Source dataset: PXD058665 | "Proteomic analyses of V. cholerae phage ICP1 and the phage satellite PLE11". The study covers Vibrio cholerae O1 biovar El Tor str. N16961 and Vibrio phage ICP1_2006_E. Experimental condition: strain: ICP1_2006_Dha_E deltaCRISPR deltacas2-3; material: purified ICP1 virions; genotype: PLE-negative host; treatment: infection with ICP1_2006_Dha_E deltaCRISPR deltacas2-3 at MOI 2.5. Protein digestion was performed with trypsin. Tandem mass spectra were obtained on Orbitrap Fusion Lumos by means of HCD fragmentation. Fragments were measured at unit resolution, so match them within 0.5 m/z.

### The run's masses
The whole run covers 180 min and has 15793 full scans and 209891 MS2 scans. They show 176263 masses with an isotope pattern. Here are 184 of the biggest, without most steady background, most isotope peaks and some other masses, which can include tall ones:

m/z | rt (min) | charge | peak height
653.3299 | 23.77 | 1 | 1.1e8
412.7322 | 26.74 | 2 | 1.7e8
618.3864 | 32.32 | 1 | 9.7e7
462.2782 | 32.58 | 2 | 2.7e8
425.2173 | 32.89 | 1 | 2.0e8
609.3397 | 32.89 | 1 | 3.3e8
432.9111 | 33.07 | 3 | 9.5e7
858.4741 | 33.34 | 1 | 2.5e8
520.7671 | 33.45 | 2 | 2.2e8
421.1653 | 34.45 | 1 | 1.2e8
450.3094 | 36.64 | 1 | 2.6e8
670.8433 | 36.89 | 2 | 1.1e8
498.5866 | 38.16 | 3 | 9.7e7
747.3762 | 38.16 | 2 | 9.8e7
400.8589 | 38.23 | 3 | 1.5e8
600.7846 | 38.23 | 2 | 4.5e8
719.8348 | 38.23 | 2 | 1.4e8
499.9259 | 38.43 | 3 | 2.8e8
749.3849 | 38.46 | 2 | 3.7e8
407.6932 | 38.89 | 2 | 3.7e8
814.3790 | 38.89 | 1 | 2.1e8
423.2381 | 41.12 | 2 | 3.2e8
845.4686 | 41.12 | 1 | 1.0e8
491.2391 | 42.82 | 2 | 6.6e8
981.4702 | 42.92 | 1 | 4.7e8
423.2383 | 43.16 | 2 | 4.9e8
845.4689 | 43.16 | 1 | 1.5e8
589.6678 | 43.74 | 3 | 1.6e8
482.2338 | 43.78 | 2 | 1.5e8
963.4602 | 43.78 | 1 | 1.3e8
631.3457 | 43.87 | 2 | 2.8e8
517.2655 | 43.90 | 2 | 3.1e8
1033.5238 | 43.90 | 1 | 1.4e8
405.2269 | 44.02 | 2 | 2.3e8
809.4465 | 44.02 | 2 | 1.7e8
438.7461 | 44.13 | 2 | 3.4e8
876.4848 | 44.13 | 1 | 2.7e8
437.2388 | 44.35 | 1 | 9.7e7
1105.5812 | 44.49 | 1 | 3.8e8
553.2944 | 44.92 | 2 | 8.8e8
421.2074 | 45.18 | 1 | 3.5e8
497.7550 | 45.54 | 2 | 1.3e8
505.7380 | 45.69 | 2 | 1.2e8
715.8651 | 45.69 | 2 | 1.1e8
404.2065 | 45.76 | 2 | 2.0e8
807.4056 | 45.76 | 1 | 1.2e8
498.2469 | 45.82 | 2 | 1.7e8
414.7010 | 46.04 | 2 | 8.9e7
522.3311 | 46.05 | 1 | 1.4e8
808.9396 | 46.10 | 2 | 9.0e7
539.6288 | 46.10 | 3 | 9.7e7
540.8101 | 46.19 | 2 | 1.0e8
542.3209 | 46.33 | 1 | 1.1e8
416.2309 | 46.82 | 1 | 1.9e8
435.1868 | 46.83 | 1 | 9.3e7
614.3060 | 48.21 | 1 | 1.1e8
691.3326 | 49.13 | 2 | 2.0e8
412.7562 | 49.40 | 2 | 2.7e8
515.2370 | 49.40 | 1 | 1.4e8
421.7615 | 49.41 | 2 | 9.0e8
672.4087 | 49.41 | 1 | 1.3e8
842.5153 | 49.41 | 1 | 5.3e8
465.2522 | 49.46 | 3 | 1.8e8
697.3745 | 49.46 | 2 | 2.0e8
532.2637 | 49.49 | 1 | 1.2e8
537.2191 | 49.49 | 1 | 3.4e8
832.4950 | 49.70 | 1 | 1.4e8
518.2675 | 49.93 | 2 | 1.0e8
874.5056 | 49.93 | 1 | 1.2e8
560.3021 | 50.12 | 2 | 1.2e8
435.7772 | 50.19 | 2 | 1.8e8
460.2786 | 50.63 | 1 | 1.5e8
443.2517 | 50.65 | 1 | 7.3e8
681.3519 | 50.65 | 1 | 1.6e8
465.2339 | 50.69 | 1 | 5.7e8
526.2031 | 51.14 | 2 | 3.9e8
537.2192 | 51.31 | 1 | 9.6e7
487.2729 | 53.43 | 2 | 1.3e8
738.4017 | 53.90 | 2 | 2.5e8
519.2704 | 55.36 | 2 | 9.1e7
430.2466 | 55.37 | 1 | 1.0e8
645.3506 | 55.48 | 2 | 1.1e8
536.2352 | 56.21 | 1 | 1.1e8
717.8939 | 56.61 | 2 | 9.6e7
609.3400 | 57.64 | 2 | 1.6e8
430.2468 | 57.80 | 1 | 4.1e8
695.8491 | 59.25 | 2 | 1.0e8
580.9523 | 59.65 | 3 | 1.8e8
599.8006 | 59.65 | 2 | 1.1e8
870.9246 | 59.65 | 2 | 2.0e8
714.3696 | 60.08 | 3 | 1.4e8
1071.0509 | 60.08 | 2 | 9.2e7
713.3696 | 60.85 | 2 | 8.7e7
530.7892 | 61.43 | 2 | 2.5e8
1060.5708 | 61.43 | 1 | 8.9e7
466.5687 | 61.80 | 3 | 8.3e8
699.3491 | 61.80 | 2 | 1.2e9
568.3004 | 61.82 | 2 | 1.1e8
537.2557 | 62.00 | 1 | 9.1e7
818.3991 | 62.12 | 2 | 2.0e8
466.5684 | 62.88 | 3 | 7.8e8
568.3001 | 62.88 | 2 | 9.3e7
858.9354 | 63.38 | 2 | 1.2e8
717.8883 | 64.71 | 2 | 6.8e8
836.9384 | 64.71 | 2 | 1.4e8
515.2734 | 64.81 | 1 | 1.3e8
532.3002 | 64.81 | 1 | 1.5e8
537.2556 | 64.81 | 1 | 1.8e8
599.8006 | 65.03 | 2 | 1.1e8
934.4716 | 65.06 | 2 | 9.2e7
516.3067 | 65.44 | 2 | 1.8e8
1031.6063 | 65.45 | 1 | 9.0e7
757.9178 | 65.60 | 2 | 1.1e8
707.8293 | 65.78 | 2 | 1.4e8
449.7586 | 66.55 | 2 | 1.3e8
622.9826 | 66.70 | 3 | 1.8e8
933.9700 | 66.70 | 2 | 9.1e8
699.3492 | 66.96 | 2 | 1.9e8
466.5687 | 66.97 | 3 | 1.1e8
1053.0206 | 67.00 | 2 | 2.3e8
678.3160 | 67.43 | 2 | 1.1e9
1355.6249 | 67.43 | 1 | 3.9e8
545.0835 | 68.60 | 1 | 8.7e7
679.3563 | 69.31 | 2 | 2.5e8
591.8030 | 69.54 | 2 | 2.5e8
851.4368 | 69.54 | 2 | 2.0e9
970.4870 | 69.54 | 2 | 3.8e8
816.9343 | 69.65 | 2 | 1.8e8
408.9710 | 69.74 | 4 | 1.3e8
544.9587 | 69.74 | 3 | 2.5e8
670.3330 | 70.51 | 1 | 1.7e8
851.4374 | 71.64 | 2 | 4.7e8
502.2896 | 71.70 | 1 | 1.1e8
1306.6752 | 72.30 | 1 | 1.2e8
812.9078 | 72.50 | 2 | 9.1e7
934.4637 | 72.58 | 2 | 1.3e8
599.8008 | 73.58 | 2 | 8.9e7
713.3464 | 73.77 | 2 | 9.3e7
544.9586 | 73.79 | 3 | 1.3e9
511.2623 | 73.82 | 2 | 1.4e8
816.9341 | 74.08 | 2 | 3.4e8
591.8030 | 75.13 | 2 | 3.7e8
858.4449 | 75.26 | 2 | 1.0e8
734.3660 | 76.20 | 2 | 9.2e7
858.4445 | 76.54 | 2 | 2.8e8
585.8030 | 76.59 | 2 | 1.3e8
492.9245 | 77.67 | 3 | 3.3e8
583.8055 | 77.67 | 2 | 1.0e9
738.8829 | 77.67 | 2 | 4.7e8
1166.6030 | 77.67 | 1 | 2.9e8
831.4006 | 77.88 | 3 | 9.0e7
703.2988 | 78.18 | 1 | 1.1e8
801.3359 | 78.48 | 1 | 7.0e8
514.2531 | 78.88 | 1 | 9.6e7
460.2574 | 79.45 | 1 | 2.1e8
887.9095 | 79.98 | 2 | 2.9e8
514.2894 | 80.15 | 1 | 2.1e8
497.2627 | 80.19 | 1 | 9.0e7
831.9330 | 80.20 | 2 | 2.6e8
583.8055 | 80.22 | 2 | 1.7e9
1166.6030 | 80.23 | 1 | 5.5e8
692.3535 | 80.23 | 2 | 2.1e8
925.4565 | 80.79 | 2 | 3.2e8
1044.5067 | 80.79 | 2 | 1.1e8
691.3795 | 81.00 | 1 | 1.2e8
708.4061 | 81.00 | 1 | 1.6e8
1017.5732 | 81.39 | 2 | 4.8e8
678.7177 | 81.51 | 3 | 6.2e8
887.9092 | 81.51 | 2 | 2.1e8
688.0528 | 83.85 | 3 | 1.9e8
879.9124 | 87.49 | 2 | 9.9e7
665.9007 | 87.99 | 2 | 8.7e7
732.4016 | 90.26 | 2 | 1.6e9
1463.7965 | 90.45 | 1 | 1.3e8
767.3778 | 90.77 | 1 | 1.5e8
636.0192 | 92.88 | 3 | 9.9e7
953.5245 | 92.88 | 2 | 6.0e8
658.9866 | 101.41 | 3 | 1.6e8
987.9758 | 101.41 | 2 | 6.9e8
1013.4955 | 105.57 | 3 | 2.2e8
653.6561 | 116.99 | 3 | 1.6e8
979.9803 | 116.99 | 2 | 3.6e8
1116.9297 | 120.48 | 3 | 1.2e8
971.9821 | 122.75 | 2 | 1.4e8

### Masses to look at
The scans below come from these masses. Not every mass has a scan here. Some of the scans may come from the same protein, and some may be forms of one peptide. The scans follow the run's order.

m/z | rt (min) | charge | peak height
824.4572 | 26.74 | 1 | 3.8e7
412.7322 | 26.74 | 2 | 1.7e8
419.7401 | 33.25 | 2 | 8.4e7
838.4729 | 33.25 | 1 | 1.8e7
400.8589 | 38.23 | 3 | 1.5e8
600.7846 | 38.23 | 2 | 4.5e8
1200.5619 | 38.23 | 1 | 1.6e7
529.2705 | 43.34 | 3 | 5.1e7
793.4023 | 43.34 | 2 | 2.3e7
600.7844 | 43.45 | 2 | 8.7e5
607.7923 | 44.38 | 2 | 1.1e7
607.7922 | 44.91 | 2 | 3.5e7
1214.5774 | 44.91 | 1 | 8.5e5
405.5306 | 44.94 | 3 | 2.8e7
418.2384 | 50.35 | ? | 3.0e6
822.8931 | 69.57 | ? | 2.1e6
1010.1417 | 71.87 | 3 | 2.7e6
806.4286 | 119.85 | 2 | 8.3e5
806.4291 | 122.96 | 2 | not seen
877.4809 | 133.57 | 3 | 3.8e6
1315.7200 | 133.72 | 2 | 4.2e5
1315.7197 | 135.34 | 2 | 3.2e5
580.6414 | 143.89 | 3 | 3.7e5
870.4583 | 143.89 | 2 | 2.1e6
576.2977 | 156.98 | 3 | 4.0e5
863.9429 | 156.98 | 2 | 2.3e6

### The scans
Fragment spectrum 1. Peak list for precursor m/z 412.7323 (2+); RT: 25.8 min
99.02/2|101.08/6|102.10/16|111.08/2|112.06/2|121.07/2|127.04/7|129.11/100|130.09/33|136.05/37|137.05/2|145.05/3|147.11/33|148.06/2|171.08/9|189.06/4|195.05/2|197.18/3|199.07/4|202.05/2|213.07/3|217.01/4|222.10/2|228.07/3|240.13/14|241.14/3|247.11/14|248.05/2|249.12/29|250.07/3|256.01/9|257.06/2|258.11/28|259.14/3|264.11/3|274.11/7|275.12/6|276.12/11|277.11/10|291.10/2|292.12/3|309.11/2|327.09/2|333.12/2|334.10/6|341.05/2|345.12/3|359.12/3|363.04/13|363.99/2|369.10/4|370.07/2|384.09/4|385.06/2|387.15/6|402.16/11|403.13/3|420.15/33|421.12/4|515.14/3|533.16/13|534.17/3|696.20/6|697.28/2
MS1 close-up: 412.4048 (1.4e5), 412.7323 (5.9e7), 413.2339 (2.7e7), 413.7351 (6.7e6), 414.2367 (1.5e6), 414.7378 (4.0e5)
Marked peaks: 147.11 (y1 +K), 276.12 (y2 +E), 363.04 (y3 +S), 420.15 (y4 +G), 533.16 (y5 +I), 696.20 (y6 +Y), 292.12 (b2 +KY), 129.11 (y1-H2O), 345.12 (y3-H2O), 402.16 (y4-H2O), 515.14 (y5-H2O), 274.11 (b2-H2O), 387.15 (b3-H2O), 101.08 (a1), 264.11 (a2), 258.11 (y2-H2O or y5-H2O++), 136.05 (imm(Y)), 363.99 (y3 isotope), 421.12 (y4 isotope), 534.17 (y5 isotope), 697.28 (y6 isotope)
Top hit: KYIGSEK
Estimated probability: 0.99
Protein: Putative major head protein (ORF122, F1D1E5, Vibrio phage ICP1)

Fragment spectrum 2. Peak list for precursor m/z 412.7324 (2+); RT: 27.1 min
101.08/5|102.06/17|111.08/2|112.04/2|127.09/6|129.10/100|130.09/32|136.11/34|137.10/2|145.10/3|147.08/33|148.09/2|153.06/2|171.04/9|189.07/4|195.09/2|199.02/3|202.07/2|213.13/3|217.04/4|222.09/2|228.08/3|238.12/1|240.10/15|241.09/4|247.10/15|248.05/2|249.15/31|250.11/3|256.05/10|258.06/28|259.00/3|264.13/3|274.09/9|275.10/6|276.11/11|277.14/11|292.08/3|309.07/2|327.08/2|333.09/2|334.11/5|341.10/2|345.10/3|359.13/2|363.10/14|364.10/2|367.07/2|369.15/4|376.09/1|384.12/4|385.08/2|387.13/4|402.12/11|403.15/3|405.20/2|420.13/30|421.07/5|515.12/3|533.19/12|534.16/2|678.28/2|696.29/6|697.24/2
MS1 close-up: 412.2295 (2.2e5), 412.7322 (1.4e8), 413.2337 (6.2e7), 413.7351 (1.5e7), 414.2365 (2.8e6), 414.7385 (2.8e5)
The same precursor as scan 1. Recurring here: scan 1's b2, y1, y2, y3, y4, y5 and y6.
Marked peaks: 147.08 (y1 +K), 276.11 (y2 +E), 363.10 (y3 +S), 420.13 (y4 +G), 533.19 (y5 +I), 696.29 (y6 +Y), 292.08 (b2 +KY), 129.10 (y1-H2O), 345.10 (y3-H2O), 402.12 (y4-H2O), 515.12 (y5-H2O), 274.09 (b2-H2O), 387.13 (b3-H2O), 101.08 (a1), 264.13 (a2), 258.06 (y2-H2O or y5-H2O++), 136.11 (imm(Y)), 364.10 (y3 isotope), 421.07 (y4 isotope), 534.16 (y5 isotope), 697.24 (y6 isotope)
Top hit: KYIGSEK
Estimated probability: 0.99
Protein: Putative major head protein (ORF122, F1D1E5, Vibrio phage ICP1)

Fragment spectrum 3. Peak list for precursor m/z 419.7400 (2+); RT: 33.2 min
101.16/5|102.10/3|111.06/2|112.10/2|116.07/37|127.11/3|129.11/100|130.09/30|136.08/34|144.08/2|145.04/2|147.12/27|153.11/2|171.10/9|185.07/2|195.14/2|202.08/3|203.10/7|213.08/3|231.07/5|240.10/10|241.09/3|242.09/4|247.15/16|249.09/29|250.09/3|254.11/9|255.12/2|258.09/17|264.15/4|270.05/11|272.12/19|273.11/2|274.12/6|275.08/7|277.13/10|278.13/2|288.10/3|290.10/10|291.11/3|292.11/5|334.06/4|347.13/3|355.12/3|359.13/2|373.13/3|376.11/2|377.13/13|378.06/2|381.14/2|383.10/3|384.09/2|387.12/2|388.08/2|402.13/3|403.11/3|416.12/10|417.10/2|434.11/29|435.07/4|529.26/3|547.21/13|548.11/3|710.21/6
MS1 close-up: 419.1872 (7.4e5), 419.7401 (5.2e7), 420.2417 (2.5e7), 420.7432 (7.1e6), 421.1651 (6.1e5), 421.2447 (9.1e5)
Compared with scan 2, this peptide measures about 14.02 Da heavier. The peaks in common include scan 2's b2 and y1. Shifted by that mass: scan 2's y2 to 290.10, y3 to 377.13, y4 to 434.11, y5 to 547.21, y6 to 710.21.
Marked peaks: 147.12 (y1 +K), 290.10 (y2 +E(me)), 377.13 (y3 +S), 434.11 (y4 +G), 547.21 (y5 +I), 710.21 (y6 +Y), 292.11 (b2 +KY), 129.11 (y1-H2O), 272.12 (y2-H2O), 359.13 (y3-H2O), 416.12 (y4-H2O), 529.26 (y5-H2O), 275.08 (b2-NH3), 387.12 (b3-H2O), 264.15 (a2), 136.08 (imm(Y)), 378.06 (y3 isotope), 435.07 (y4 isotope), 548.11 (y5 isotope)
Top hit: KYIGSE(me)K
Estimated probability: 0.90
Protein: Putative major head protein (ORF122, F1D1E5, Vibrio phage ICP1)

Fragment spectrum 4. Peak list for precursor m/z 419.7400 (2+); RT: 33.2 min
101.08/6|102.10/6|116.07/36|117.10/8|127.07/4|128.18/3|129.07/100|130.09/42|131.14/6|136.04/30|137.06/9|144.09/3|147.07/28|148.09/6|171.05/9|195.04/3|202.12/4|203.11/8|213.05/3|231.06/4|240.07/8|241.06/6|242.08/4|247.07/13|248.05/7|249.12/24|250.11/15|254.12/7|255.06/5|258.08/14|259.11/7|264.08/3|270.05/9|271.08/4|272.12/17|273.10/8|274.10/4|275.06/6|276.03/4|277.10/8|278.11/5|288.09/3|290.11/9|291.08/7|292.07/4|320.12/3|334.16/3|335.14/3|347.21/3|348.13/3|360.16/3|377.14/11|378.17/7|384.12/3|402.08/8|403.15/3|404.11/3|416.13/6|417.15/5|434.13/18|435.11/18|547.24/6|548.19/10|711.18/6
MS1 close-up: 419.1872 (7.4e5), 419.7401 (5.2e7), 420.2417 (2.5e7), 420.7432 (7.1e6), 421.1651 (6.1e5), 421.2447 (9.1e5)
The same precursor as scan 3 and at about the same time. Recurring here: that scan's y1, y2, y4 and y5.
Marked peaks: 147.07 (y1 +K), 290.11 (y2 +E(me)), 434.13 (y4 +GS), 547.24 (y5 +I), 129.07 (y1-H2O), 272.12 (y2-H2O), 360.16 (y3-NH3), 416.13 (y4-H2O), 275.06 (b2-NH3), 101.08 (a1), 264.08 (a2), 377.14 (y3 or a3), 136.04 (imm(Y))
Top hit: KYIGSE(me)K
Estimated probability: 0.85
Other possibilities: none of these, 0.15
Protein: Putative major head protein (ORF122, F1D1E5, Vibrio phage ICP1)

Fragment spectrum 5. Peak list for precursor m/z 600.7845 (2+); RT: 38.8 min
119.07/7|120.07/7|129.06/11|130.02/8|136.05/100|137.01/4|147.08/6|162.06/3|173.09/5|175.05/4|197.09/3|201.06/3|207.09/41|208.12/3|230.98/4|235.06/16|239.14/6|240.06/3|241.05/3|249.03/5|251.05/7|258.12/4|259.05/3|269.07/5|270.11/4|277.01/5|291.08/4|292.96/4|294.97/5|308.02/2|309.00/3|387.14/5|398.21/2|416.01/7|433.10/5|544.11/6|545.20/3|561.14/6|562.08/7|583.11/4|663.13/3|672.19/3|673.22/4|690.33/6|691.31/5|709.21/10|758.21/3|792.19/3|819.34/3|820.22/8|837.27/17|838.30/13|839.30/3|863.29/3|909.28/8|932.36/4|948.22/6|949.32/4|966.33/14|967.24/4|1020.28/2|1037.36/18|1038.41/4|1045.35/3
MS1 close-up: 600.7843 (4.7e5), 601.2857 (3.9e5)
Marked peaks: 147.08 (y1 +K), 561.14 (y4 +REE), 690.33 (y5 +E), 837.27 (y6 +F), 966.33 (y7 +E), 1037.36 (y8 +A), 235.06 (b2 +YA), 129.06 (y1-H2O), 258.12 (y2-H2O), 387.14 (y3-H2O), 672.19 (y5-H2O), 673.22 (y5-NH3), 819.34 (y6-H2O), 820.22 (y6-NH3), 207.09 (a2), 120.07 (imm(F)), 967.24 (y7 isotope), 1038.41 (y8 isotope)
Top hit: YAEFEREEK
Estimated probability: 0.99
Protein: Putative major head protein (ORF122, F1D1E5, Vibrio phage ICP1)

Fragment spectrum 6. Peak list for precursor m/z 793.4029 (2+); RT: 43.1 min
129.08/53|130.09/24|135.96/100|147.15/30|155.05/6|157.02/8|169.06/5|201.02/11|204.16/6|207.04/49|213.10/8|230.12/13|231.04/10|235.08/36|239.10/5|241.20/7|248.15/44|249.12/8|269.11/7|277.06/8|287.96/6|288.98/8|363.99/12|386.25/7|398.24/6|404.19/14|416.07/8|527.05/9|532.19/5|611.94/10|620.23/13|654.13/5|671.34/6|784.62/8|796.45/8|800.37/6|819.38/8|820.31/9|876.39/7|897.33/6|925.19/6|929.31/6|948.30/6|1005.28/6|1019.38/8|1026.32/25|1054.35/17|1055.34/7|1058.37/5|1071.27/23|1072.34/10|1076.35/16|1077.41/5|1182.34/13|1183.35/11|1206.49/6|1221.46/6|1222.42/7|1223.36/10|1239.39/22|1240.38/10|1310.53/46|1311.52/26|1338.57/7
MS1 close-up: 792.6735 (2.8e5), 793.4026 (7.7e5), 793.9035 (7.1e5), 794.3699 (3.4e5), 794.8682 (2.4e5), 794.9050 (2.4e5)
Marked peaks: 147.15 (y1 +K), 248.15 (y2 +T), 404.19 (y4 +GV), 532.19 (y5 +K), 611.94 (y10++), 235.08 (b2 +YA), 363.99 (b3 +E), 796.45 (b6 +FER), 925.19 (b7 +E), 1054.35 (b8 +E), 1182.34 (b9 +K), 1239.39 (b10 +G), 620.23 (b10++), 1338.57 (b11 +V), 129.08 (y1-H2O), 230.12 (y2-H2O), 386.25 (y4-H2O), 929.31 (y8-NH3), 1058.37 (y9-NH3), 1221.46 (b10-H2O), 207.04 (a2), 897.33 (a7), 1026.32 (a8), 1310.53 (a11), 784.62 (p-H2O++), 1055.34 (b8 isotope), 1183.35 (b9 isotope), 1240.38 (b10 isotope)
Top hit: YAEFEREEKGVTK
Estimated probability: 0.99
Protein: Putative major head protein (ORF122, F1D1E5, Vibrio phage ICP1)

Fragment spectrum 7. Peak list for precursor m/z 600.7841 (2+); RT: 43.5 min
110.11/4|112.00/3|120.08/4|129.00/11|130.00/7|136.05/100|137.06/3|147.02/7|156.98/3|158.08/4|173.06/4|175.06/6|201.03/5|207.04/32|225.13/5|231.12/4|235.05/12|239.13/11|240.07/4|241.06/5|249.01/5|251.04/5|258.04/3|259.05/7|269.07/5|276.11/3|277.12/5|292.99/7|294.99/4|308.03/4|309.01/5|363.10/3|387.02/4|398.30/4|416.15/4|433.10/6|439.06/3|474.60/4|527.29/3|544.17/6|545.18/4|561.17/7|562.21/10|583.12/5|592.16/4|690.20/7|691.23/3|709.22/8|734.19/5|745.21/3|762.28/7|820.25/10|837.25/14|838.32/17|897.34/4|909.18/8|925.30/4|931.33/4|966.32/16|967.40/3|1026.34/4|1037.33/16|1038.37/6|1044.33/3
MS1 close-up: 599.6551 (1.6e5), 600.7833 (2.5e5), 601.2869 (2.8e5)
The same precursor as scan 5, but 5 min later. Recurring here: that scan's b2, y1, y4, y5, y6, y7 and y8.
Marked peaks: 147.02 (y1 +K), 276.11 (y2 +E), 561.17 (y4 +RE), 690.20 (y5 +E), 837.25 (y6 +F), 966.32 (y7 +E), 1037.33 (y8 +A), 235.05 (b2 +YA), 925.30 (b7), 129.00 (y1-H2O), 258.04 (y2-H2O), 259.05 (y2-NH3), 387.02 (y3-H2O), 544.17 (y4-NH3), 820.25 (y6-NH3), 207.04 (a2), 897.34 (a7), 1026.34 (a8), 120.08 (imm(F)), 691.23 (y5 isotope), 967.40 (y7 isotope), 1038.37 (y8 isotope)
Top hit: YAEFEREEK
Estimated probability: 0.99
Protein: Putative major head protein (ORF122, F1D1E5, Vibrio phage ICP1)

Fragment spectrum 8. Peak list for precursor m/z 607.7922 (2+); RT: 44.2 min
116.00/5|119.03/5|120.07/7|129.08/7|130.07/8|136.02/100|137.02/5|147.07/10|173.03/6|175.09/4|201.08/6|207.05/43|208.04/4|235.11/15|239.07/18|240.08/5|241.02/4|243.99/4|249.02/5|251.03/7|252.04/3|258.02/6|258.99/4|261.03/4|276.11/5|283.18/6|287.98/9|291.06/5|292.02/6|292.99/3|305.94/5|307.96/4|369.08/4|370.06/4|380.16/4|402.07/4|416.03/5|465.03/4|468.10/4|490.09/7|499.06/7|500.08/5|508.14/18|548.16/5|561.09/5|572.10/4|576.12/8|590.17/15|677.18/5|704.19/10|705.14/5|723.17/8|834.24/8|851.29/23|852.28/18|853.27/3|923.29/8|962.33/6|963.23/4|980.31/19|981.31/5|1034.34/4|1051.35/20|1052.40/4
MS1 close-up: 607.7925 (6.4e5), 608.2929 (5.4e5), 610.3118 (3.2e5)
Compared with scan 5, the neutral mass is about 14.02 Da heavier. Recurring here: scan 5's b2, y1 and y4. Moved by the same mass: scan 5's y5 to 704.19, y6 to 851.29, y7 to 980.31, y8 to 1051.35.
Marked peaks: 147.07 (y1 +K), 276.11 (y2 +E), 561.09 (y4 +RE), 704.19 (y5 +E(me)), 851.29 (y6 +F), 980.31 (y7 +E), 1051.35 (y8 +A), 235.11 (b2 +YA), 258.02 (y2-H2O), 834.24 (y6-NH3), 962.33 (y7-H2O), 1034.34 (y8-NH3), 207.05 (a2), 120.07 (imm(F)), 705.14 (y5 isotope), 981.31 (y7 isotope), 1052.40 (y8 isotope)
Top hit: YAEFE(me)REEK
Estimated probability: 0.65
Other possibilities: YAEFERE(me)EK, 0.20; none of these, 0.15
The fragments leave the site open.
Protein: Putative major head protein (ORF122, F1D1E5, Vibrio phage ICP1)

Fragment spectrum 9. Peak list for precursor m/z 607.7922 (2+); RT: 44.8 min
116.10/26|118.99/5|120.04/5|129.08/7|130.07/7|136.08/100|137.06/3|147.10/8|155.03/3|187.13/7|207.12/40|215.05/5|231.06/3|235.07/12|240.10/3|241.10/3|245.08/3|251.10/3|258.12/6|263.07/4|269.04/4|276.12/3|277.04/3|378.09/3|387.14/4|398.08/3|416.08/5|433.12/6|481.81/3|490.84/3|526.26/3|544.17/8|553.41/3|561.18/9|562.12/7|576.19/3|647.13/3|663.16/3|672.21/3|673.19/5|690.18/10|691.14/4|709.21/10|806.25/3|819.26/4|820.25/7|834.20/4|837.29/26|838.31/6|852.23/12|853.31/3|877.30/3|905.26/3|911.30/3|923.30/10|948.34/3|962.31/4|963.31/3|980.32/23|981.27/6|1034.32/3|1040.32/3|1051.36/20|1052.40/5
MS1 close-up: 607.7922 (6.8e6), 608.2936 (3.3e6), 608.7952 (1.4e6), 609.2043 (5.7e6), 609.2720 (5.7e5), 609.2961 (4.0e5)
Compared with scan 5, this peptide measures about 14.02 Da heavier. Recurring here: scan 5's b2, y1, y4, y5 and y6. Shifted by that mass: that scan's y7 to 980.32, y8 to 1051.36.
Marked peaks: 147.10 (y1 +K), 276.12 (y2 +E), 561.18 (y4 +RE), 690.18 (y5 +E), 837.29 (y6 +F), 980.32 (y7 +E(me)), 1051.36 (y8 +A), 235.07 (b2 +YA), 378.09 (b3 +E(me)), 129.08 (y1-H2O), 130.07 (y1-NH3), 258.12 (y2-H2O), 387.14 (y3-H2O), 544.17 (y4-NH3), 672.21 (y5-H2O), 673.19 (y5-NH3), 819.26 (y6-H2O), 820.25 (y6-NH3), 962.31 (y7-H2O), 1034.32 (y8-NH3), 207.12 (a2), 911.30 (a7), 1040.32 (a8), 120.04 (imm(F)), 691.14 (y5 isotope), 838.31 (y6 isotope), 981.27 (y7 isotope), 1052.40 (y8 isotope)
Top hit: YAE(me)FEREEK
Estimated probability: 0.90
Protein: Putative major head protein (ORF122, F1D1E5, Vibrio phage ICP1)

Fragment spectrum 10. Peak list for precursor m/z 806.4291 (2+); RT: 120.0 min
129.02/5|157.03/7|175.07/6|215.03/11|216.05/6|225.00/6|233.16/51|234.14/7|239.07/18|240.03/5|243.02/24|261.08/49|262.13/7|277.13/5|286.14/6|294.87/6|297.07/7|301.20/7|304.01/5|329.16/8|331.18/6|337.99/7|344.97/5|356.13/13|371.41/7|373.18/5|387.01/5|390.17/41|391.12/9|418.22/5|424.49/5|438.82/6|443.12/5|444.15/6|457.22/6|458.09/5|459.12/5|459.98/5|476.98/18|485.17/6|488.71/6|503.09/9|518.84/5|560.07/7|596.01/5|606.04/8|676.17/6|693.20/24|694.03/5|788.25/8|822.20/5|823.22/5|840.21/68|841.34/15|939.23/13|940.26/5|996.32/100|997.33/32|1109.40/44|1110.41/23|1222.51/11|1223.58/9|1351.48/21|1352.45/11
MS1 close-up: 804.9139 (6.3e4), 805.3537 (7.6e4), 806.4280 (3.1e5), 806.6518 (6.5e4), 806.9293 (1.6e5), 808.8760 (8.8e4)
Marked peaks: 175.07 (y1 +R), 476.98 (y4 +SNT), 606.04 (y5 +E), 693.20 (y6 +S), 840.21 (y7 +F), 939.23 (y8 +V), 996.32 (y9 +G), 1109.40 (y10 +L), 1351.48 (y12 +EL), 261.08 (b2 +FL), 503.09 (b4 +EL), 157.03 (y1-H2O), 459.12 (y4-H2O), 822.20 (y7-H2O), 243.02 (b2-H2O), 485.17 (b4-H2O), 233.16 (a2), 390.17 (y3 or b3), 1222.51 (y11 or b11), 694.03 (y6 isotope), 841.34 (y7 isotope), 940.26 (y8 isotope), 997.33 (y9 isotope), 1110.41 (y10 isotope), 1352.45 (y12 isotope)
Top hit: FLELLGVFSESNTR
Estimated probability: 0.98
Protein: Putative major head protein (ORF122, F1D1E5, Vibrio phage ICP1)

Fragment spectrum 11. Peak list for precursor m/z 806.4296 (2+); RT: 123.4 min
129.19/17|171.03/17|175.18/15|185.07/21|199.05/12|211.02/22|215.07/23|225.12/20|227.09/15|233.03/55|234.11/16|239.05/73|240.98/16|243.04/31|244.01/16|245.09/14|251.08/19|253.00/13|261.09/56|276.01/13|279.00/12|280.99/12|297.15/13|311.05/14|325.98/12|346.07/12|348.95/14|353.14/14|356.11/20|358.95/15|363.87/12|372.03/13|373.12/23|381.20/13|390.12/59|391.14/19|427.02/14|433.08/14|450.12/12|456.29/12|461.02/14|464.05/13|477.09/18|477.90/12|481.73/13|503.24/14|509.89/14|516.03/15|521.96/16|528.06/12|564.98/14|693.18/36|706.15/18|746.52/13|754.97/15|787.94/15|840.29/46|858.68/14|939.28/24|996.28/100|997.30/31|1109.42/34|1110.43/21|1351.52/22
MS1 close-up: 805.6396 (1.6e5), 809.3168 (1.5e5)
Same precursor as scan 10, but 3 min later. The peaks in common include that scan's b4, y4, y6, y7, y8, y9, y10 and y12.
Marked peaks: 276.01 (y2 +TR), 477.09 (y4 +SN), 693.18 (y6 +SE), 840.29 (y7 +F), 939.28 (y8 +V), 996.28 (y9 +G), 1109.42 (y10 +L), 1351.52 (y12 +EL), 261.09 (b2 +FL), 503.24 (b4 +EL), 243.04 (b2-H2O), 233.03 (a2), 372.03 (b3-H2O or y3-H2O), 390.12 (y3 or b3), 997.30 (y9 isotope), 1110.43 (y10 isotope)
Top hit: FLELLGVFSESNTR
Estimated probability: 0.95
Protein: Putative major head protein (ORF122, F1D1E5, Vibrio phage ICP1)

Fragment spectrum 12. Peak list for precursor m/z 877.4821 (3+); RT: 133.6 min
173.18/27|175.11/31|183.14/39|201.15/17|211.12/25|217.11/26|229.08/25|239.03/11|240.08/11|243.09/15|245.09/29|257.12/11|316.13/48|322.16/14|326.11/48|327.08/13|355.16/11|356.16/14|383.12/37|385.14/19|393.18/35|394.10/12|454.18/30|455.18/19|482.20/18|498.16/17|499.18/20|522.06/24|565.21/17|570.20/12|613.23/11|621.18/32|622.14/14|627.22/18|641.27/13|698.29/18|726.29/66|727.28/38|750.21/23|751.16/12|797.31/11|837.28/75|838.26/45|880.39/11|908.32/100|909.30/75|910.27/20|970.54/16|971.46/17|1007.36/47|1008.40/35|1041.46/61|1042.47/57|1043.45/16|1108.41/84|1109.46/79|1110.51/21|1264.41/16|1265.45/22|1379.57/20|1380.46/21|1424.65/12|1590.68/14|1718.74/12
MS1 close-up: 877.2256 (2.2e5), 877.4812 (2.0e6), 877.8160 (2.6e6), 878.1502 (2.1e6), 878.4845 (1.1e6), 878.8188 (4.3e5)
Marked peaks: 175.11 (y1 +R), 322.16 (y2 +F), 393.18 (y3 +A), 522.06 (y4 +E), 621.18 (y5 +V), 750.21 (y6 +E), 837.28 (y7 +S), 908.32 (y8 +A), 1007.36 (y9 +V), 1108.41 (y10 +T), 1264.41 (y12 +GV), 1379.57 (y13 +D), 385.14 (b3 +KE(me)I), 498.16 (b4 +I), 627.22 (b5 +E), 726.29 (b6 +V), 970.54 (b8 +PF), 1041.46 (b9 +A), 570.20 (b10++ +P), 698.29 (a6), 394.10 (y3 isotope), 622.14 (y5 isotope), 727.28 (b6 isotope), 751.16 (y6 isotope), 838.26 (y7 isotope), 909.30 (y8 isotope), 1008.40 (y9 isotope), 1380.46 (y13 isotope)
Top hit: KE(me)IIEVPFAPLDGVTVASEVEAFR
Estimated probability: 0.65
Other possibilities: KEIIE(me)VPFAPLDGVTVASEVEAFR, 0.15; none of these, 0.20
The fragments leave the site open.
Protein: Putative major head protein (ORF122, F1D1E5, Vibrio phage ICP1), if the peptide is right

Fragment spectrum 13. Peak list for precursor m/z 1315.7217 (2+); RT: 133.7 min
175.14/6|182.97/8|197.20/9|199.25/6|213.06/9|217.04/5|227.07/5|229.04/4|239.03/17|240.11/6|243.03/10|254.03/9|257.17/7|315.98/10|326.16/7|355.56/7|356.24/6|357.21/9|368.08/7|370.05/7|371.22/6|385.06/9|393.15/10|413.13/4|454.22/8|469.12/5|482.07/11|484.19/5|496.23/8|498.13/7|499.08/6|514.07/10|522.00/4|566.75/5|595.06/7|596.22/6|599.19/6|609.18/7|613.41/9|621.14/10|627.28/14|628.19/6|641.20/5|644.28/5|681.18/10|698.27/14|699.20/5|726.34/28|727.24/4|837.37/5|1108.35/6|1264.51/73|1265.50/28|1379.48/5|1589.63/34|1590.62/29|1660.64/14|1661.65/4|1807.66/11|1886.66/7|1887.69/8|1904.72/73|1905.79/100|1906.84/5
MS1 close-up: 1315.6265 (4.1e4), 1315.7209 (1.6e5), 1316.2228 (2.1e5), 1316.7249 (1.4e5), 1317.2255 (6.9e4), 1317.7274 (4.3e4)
Marked peaks: 175.14 (y1 +R), 393.15 (y3 +AF), 522.00 (y4 +E), 621.14 (y5 +V), 837.37 (y7 +SE), 1108.35 (y10 +TVA), 1264.51 (y12 +GV), 1379.48 (y13 +D), 1589.63 (y15 +PL), 1660.64 (y16 +A), 1807.66 (y17 +F), 1904.72 (y18 +P), 484.19 (b4), 627.28 (b5 +E(me)), 726.34 (b6 +V), 681.18 (y13-H2O++), 1886.66 (y18-H2O), 609.18 (b5-H2O), 599.19 (a5), 698.27 (a6), 628.19 (b5 isotope), 727.24 (b6 isotope), 1265.50 (y12 isotope), 1590.62 (y15 isotope), 1661.65 (y16 isotope), 1905.79 (y18 isotope)
Top hit: KEIIE(me)VPFAPLDGVTVASEVEAFR
Estimated probability: 0.45
Other possibilities: KE(me)IIEVPFAPLDGVTVASEVEAFR, 0.40; none of these, 0.15
The fragments leave the site open.
Protein: Putative major head protein (ORF122, F1D1E5, Vibrio phage ICP1)

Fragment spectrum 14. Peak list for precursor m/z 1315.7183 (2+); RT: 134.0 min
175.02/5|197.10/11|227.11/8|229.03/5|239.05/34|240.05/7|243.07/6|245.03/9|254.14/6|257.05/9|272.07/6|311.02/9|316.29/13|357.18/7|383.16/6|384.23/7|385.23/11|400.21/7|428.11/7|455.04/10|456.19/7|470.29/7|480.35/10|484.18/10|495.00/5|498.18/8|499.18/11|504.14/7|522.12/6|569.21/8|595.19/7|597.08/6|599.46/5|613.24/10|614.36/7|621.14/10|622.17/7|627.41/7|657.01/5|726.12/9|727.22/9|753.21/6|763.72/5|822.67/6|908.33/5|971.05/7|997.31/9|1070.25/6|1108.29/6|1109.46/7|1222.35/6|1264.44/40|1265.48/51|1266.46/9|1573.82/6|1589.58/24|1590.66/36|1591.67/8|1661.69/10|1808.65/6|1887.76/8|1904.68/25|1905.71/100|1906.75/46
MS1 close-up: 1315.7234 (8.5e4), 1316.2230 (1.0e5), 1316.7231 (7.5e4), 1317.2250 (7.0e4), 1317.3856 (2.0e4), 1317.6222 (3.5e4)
Marked peaks: 175.02 (y1 +R), 522.12 (y4 +EAF), 621.14 (y5 +V), 908.33 (y8 +ASE), 1108.29 (y10 +TV), 1264.44 (y12 +GV), 1589.58 (y15 +PLD), 1904.68 (y18 +PFA), 272.07 (b2 +KE(me)), 385.23 (b3 +I), 498.18 (b4 +I), 627.41 (b5 +E), 726.12 (b6 +V), 504.14 (y4-H2O), 1887.76 (y18-NH3), 254.14 (b2-H2O), 480.35 (b4-H2O), 357.18 (a3), 470.29 (a4)
Top hit: KE(me)IIEVPFAPLDGVTVASEVEAFR
Estimated probability: 0.85
Other possibilities: K(me)EIIEVPFAPLDGVTVASEVEAFR, 0.05
The fragments leave the site open.
Protein: Putative major head protein (ORF122, F1D1E5, Vibrio phage ICP1)

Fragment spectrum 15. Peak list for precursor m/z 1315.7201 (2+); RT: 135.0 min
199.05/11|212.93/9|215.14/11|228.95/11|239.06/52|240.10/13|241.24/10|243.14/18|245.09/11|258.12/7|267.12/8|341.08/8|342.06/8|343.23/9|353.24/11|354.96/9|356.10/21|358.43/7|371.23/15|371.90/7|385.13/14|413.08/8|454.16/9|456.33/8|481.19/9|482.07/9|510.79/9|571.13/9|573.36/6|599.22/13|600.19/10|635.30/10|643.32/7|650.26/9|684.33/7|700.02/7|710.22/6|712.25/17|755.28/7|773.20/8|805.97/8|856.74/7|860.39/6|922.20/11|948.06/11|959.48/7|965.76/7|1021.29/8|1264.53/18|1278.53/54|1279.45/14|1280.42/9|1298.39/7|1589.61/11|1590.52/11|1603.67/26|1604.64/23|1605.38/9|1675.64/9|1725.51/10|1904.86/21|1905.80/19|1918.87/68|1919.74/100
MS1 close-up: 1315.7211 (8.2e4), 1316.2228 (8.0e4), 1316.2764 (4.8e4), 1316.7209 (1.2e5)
Marked peaks: 635.30 (y5), 922.20 (y8 +ASE), 1021.29 (y9 +V), 1278.53 (y12 +GVT), 1603.67 (y15 +PLD), 1918.87 (y18 +PFA), 258.12 (b2 +KE), 371.23 (b3 +I), 712.25 (b6 +IEV), 343.23 (a3), 684.33 (a6), 1279.45 (y12 isotope), 1604.64 (y15 isotope), 1919.74 (y18 isotope)
Top hit: KEIIEVPFAPLDGVTVASEVE(me)AFR
Estimated probability: 0.35
Other possibilities: none of these, 0.65
Protein: Putative major head protein (ORF122, F1D1E5, Vibrio phage ICP1), if the peptide is right

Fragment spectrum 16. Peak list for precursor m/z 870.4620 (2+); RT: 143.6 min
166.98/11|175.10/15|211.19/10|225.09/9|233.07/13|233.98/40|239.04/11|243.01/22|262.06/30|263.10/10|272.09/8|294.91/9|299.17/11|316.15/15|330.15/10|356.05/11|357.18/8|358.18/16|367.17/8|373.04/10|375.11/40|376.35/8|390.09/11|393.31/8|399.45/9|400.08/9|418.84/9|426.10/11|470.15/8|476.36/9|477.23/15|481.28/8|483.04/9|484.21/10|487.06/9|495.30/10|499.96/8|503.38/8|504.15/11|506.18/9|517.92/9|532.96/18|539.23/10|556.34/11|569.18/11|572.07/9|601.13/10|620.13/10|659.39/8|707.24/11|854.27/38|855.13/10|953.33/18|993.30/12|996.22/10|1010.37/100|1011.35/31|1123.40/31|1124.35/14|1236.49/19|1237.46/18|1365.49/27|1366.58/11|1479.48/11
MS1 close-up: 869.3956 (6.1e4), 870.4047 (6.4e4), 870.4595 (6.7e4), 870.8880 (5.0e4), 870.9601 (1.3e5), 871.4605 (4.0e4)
Marked peaks: 175.10 (y1 +R), 390.09 (y3 +NT), 620.13 (y5 +E(me)S), 707.24 (y6 +S), 854.27 (y7 +F), 953.33 (y8 +V), 1010.37 (y9 +G), 1123.40 (y10 +L), 1236.49 (y11 +L), 1365.49 (y12 +E), 262.06 (b2 +NF), 375.11 (b3 +L), 504.15 (b4 +E), 373.04 (y3-NH3), 993.30 (y9-NH3), 358.18 (b3-NH3), 487.06 (b4-NH3), 233.98 (a2), 477.23 (y4 or y8++), 855.13 (y7 isotope), 1011.35 (y9 isotope), 1124.35 (y10 isotope), 1237.46 (y11 isotope), 1366.58 (y12 isotope)
Top hit: NFLELLGVFSE(me)SNTR
Estimated probability: 0.90
Protein: Putative major head protein (ORF122, F1D1E5, Vibrio phage ICP1)

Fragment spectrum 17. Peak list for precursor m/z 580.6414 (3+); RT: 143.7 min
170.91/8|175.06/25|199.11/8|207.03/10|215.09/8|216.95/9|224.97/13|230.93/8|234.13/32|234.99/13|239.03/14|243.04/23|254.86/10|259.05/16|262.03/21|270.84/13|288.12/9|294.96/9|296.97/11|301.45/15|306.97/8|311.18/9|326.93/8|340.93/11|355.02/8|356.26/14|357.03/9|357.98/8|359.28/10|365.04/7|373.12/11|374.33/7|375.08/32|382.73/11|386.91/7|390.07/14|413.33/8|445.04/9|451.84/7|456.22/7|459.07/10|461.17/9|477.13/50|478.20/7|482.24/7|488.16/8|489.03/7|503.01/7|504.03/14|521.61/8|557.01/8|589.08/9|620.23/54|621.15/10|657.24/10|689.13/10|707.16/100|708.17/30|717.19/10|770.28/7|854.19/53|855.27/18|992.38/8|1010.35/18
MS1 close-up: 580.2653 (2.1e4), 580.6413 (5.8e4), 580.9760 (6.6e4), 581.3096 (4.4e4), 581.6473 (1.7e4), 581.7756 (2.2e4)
The same neutral mass as scan 16, in a different charge state and at about the same time. The peaks in common include that scan's b3, b4, y1, y3, y5, y6, y7 and y9.
Marked peaks: 175.06 (y1 +R), 390.07 (y3 +NT), 477.13 (y4 +S), 239.03 (y4++), 620.23 (y5 +E(me)), 707.16 (y6 +S), 854.19 (y7 +F), 1010.35 (y9 +GV), 262.03 (b2 +NF), 375.08 (b3 +L), 504.03 (b4 +E), 259.05 (y2-NH3), 459.07 (y4-H2O), 992.38 (y9-H2O), 770.28 (b7-NH3), 234.13 (a2), 478.20 (y4 isotope), 621.15 (y5 isotope), 708.17 (y6 isotope), 855.27 (y7 isotope)
Top hit: NFLELLGVFSE(me)SNTR
Estimated probability: 0.90
Protein: Putative major head protein (ORF122, F1D1E5, Vibrio phage ICP1)

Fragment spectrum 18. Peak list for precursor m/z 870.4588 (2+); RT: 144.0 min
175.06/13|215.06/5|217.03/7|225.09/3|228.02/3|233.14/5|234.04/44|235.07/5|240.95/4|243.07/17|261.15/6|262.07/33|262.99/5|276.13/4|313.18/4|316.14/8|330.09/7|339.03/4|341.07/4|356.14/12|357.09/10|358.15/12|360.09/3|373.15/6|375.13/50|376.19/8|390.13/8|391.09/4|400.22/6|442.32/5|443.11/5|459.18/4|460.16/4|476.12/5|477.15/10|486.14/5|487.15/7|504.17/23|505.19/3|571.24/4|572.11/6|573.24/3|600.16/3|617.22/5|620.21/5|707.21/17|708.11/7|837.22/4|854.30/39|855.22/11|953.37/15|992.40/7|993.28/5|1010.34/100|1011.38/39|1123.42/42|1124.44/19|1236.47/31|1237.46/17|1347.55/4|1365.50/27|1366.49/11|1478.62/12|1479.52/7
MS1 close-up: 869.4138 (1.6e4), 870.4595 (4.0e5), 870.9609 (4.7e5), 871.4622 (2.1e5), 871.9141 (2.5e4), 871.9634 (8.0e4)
Same neutral mass as scan 17, at another charge and at about the same time. Shared peaks include that scan's b4, y1, y3, y4, y5, y6, y7 and y9.
Marked peaks: 175.06 (y1 +R), 276.13 (y2 +T), 390.13 (y3 +N), 477.15 (y4 +S), 620.21 (y5 +E(me)), 707.21 (y6 +S), 854.30 (y7 +F), 953.37 (y8 +V), 1010.34 (y9 +G), 1123.42 (y10 +L), 1236.47 (y11 +L), 1365.50 (y12 +E), 1478.62 (y13 +L), 262.07 (b2 +NF), 375.13 (b3 +L), 504.17 (b4 +E), 617.22 (b5 +L), 373.15 (y3-NH3), 459.18 (y4-H2O), 460.16 (y4-NH3), 837.22 (y7-NH3), 992.40 (y9-H2O), 1347.55 (y12-H2O), 358.15 (b3-NH3), 486.14 (b4-H2O), 487.15 (b4-NH3), 600.16 (b5-NH3), 234.04 (a2), 476.12 (a4), 376.19 (b3 isotope), 505.19 (b4 isotope), 708.11 (y6 isotope), 855.22 (y7 isotope), 1011.38 (y9 isotope), 1124.44 (y10 isotope), 1237.46 (y11 isotope), 1366.49 (y12 isotope), 1479.52 (y13 isotope)
Top hit: NFLELLGVFSE(me)SNTR
Estimated probability: 0.90
Protein: Putative major head protein (ORF122, F1D1E5, Vibrio phage ICP1)

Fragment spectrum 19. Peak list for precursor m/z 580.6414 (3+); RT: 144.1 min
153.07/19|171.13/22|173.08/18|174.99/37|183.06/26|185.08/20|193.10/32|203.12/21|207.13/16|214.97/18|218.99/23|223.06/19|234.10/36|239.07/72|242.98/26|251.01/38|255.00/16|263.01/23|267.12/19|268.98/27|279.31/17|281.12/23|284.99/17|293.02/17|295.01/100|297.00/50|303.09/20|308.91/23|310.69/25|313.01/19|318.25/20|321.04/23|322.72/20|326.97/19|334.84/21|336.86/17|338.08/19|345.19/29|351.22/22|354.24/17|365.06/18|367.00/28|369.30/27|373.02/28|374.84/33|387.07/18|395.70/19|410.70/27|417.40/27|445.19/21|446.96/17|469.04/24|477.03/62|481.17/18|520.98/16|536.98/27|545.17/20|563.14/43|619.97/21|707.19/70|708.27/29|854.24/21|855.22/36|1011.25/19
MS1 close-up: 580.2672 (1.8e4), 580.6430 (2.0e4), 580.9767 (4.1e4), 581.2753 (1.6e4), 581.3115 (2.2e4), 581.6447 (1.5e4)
Marked peaks: 174.99 (y1 +R), 477.03 (y4 +SNT), 239.07 (y4++), 619.97 (y5 +E(me)), 310.69 (y5++), 707.19 (y6 +S), 354.24 (y6++), 854.24 (y7 +F), 374.84 (b3 +NFL), 373.02 (y3-NH3), 234.10 (a2), 708.27 (y6 isotope)
Top hit: NFLELLGVFSE(me)SNTR
Estimated probability: 0.35
Other possibilities: none of these, 0.65
Protein: Putative major head protein (ORF122, F1D1E5, Vibrio phage ICP1), if the peptide is right

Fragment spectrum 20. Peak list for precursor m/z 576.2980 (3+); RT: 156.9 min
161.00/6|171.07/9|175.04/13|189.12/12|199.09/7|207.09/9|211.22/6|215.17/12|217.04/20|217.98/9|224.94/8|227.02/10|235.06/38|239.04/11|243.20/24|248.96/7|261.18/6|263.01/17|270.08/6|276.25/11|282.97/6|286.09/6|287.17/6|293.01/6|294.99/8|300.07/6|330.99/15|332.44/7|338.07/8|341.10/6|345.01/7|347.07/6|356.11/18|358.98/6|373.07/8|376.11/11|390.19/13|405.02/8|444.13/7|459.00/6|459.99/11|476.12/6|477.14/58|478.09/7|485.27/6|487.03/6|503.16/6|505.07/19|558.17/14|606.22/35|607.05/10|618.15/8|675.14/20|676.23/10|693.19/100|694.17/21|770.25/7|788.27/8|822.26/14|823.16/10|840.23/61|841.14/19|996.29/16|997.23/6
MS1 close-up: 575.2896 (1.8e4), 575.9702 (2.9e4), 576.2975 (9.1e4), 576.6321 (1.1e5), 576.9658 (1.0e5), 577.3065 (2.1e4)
Against scan 17, the neutral mass is about 13.03 Da lighter. Recurring here: that scan's y1, y3, y4 and y4++.
Marked peaks: 175.04 (y1 +R), 390.19 (y3 +NT), 477.14 (y4 +S), 239.04 (y4++), 606.22 (y5 +E), 693.19 (y6 +S), 347.07 (y6++), 840.23 (y7 +F), 996.29 (y9 +GV), 263.01 (b2 +N(deam)F), 376.11 (b3 +L), 505.07 (b4 +E), 618.15 (b5 +L), 788.27 (b7 +LG), 444.13 (b8++ +V), 373.07 (y3-NH3), 675.14 (y6-H2O), 822.26 (y7-H2O), 358.98 (b3-NH3), 235.06 (a2), 478.09 (y4 isotope), 607.05 (y5 isotope), 694.17 (y6 isotope), 841.14 (y7 isotope), 997.23 (y9 isotope)
Top hit: N(deam)FLELLGVFSESNTR
Estimated probability: 0.95
Protein: Putative major head protein (ORF122, F1D1E5, Vibrio phage ICP1)

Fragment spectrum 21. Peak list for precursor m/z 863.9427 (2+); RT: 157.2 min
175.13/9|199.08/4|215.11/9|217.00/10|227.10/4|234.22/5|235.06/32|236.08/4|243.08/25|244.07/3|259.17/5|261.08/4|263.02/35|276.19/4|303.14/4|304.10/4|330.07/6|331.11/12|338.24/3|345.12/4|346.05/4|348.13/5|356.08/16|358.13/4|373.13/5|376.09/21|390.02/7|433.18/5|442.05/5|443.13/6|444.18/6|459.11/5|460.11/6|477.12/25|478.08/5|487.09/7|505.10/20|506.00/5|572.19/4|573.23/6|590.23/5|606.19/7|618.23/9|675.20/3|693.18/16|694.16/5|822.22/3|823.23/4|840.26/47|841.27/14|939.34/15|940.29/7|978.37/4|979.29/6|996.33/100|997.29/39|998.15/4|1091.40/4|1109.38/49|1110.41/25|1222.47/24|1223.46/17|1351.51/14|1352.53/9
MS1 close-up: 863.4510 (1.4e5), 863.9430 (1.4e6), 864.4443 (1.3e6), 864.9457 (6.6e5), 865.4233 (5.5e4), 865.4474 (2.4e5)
The same neutral mass as scan 20, in a different charge state and at about the same time. The peaks in common include that scan's b5, y1, y3, y4, y5, y6, y7 and y9.
Marked peaks: 175.13 (y1 +R), 276.19 (y2 +T), 390.02 (y3 +N), 477.12 (y4 +S), 606.19 (y5 +E), 693.18 (y6 +S), 840.26 (y7 +F), 939.34 (y8 +V), 996.33 (y9 +G), 1109.38 (y10 +L), 1222.47 (y11 +L), 1351.51 (y12 +E), 263.02 (b2 +N(deam)F), 376.09 (b3 +L), 505.10 (b4 +E), 618.23 (b5 +L), 373.13 (y3-NH3), 459.11 (y4-H2O), 460.11 (y4-NH3), 675.20 (y6-H2O), 822.22 (y7-H2O), 823.23 (y7-NH3), 978.37 (y9-H2O), 979.29 (y9-NH3), 1091.40 (y10-H2O), 358.13 (b3-H2O), 487.09 (b4-H2O), 235.06 (a2), 348.13 (a3), 590.23 (a5), 478.08 (y4 isotope), 506.00 (b4 isotope), 694.16 (y6 isotope), 841.27 (y7 isotope), 940.29 (y8 isotope), 997.29 (y9 isotope), 1110.41 (y10 isotope), 1223.46 (y11 isotope), 1352.53 (y12 isotope)
Top hit: N(deam)FLELLGVFSESNTR
Estimated probability: 0.99
Protein: Putative major head protein (ORF122, F1D1E5, Vibrio phage ICP1)

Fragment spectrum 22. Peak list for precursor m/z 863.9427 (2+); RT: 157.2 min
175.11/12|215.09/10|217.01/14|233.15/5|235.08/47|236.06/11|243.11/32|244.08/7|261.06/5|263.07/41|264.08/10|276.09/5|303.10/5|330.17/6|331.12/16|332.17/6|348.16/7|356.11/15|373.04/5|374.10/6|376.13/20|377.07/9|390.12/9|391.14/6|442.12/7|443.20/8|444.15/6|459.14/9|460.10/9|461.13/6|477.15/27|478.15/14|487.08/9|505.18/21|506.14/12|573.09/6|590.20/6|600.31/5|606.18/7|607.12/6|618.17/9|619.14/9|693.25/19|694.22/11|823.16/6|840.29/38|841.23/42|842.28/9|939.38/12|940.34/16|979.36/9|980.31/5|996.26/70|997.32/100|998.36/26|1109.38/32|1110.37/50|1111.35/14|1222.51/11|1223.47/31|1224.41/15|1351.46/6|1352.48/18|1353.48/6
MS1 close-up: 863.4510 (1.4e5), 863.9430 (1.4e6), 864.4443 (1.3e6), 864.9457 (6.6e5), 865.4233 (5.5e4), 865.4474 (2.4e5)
The same precursor as scan 21 and at about the same time. Shared peaks include that scan's y4, y5, y6, y7, y8, y9, y10 and y11.
Marked peaks: 175.11 (y1 +R), 276.09 (y2 +T), 390.12 (y3 +N), 477.15 (y4 +S), 606.18 (y5 +E), 693.25 (y6 +S), 840.29 (y7 +F), 939.38 (y8 +V), 996.26 (y9 +G), 1109.38 (y10 +L), 1222.51 (y11 +L), 263.07 (b2 +N(deam)F), 376.13 (b3 +L), 505.18 (b4 +E), 618.17 (b5 +L), 373.04 (y3-NH3), 459.14 (y4-H2O), 460.10 (y4-NH3), 979.36 (y9-NH3), 487.08 (b4-H2O), 600.31 (b5-H2O), 235.08 (a2), 348.16 (a3), 590.20 (a5), 694.22 (y6 isotope), 980.31 (y9-NH3 isotope)
Top hit: N(deam)FLELLGVFSESNTR
Estimated probability: 0.98
Protein: Putative major head protein (ORF122, F1D1E5, Vibrio phage ICP1)

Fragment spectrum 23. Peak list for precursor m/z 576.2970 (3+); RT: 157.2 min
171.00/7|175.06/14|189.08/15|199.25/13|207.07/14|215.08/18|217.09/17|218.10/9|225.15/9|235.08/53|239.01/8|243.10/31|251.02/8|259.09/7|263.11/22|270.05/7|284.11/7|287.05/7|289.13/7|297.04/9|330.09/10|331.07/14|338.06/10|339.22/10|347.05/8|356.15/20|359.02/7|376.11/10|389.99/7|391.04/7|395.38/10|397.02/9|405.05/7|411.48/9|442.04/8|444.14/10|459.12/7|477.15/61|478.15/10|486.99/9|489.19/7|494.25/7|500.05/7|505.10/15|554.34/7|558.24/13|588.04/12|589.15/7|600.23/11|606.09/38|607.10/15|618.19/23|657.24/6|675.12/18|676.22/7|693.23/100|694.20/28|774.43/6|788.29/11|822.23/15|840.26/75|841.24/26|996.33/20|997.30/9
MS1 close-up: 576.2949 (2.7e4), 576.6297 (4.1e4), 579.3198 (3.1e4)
Same neutral mass as scan 21, in a different charge state and at about the same time. Recurring here: scan 21's b5, y1, y3, y4, y5, y6, y7 and y9.
Marked peaks: 175.06 (y1 +R), 389.99 (y3 +NT), 477.15 (y4 +S), 239.01 (y4++), 606.09 (y5 +E), 693.23 (y6 +S), 347.05 (y6++), 840.26 (y7 +F), 996.33 (y9 +GV), 263.11 (b2 +N(deam)F), 376.11 (b3 +L), 505.10 (b4 +E), 618.19 (b5 +L), 788.29 (b7 +LG), 444.14 (b8++ +V), 259.09 (y2-NH3), 459.12 (y4-H2O), 822.23 (y7-H2O), 359.02 (b3-NH3), 600.23 (b5-H2O), 235.08 (a2), 478.15 (y4 isotope), 607.10 (y5 isotope), 694.20 (y6 isotope), 841.24 (y7 isotope), 997.30 (y9 isotope)
Top hit: N(deam)FLELLGVFSESNTR
Estimated probability: 0.95
Protein: Putative major head protein (ORF122, F1D1E5, Vibrio phage ICP1)

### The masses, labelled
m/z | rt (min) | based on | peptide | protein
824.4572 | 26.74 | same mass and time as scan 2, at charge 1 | KYIGSEK | ORF122
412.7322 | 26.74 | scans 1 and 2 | KYIGSEK | ORF122
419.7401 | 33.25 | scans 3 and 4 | KYIGSE(me)K | ORF122
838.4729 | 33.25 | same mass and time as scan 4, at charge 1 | KYIGSE(me)K | ORF122
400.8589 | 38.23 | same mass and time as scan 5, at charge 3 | YAEFEREEK | ORF122
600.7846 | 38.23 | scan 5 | YAEFEREEK | ORF122
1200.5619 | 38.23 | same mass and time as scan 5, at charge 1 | YAEFEREEK | ORF122
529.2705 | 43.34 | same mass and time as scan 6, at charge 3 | YAEFEREEKGVTK | ORF122
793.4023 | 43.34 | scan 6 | YAEFEREEKGVTK | ORF122
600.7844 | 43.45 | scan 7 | YAEFEREEK | ORF122
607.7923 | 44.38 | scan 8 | YAEFE(me)REEK (site uncertain) | ORF122
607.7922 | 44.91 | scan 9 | YAE(me)FEREEK | ORF122
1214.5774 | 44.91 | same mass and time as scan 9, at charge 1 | YAE(me)FEREEK | ORF122
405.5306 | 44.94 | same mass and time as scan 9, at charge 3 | YAE(me)FEREEK | ORF122
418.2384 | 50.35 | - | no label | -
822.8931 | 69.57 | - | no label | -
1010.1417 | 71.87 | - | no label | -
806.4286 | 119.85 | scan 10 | FLELLGVFSESNTR | ORF122
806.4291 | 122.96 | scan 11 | FLELLGVFSESNTR | ORF122
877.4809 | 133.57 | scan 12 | KE(me)IIEVPFAPLDGVTVASEVEAFR (uncertain) | ORF122, if the peptide is right
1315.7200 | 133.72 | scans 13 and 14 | KE(me)IIEVPFAPLDGVTVASEVEAFR (site uncertain) | ORF122
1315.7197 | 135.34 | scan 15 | KEIIEVPFAPLDGVTVASEVE(me)AFR (only a guess) | ORF122, if the peptide is right
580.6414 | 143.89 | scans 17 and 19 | NFLELLGVFSE(me)SNTR | ORF122
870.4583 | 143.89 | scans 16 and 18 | NFLELLGVFSE(me)SNTR | ORF122
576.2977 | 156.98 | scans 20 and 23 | N(deam)FLELLGVFSESNTR | ORF122
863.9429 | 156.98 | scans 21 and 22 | N(deam)FLELLGVFSESNTR | ORF122

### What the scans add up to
- Scans 1, 2, 3, 4, 5, 6, 7, 8, 9, 10, 11, 13, 14, 16, 17, 18, 20, 21, 22 and 23: 6 peptides of Putative major head protein (ORF122, F1D1E5, Vibrio phage ICP1). These scans cover residues 24-38, 44-56, 67-73 and 76-99 of its 339 residues. Scans 12, 15 and 19 may belong here too.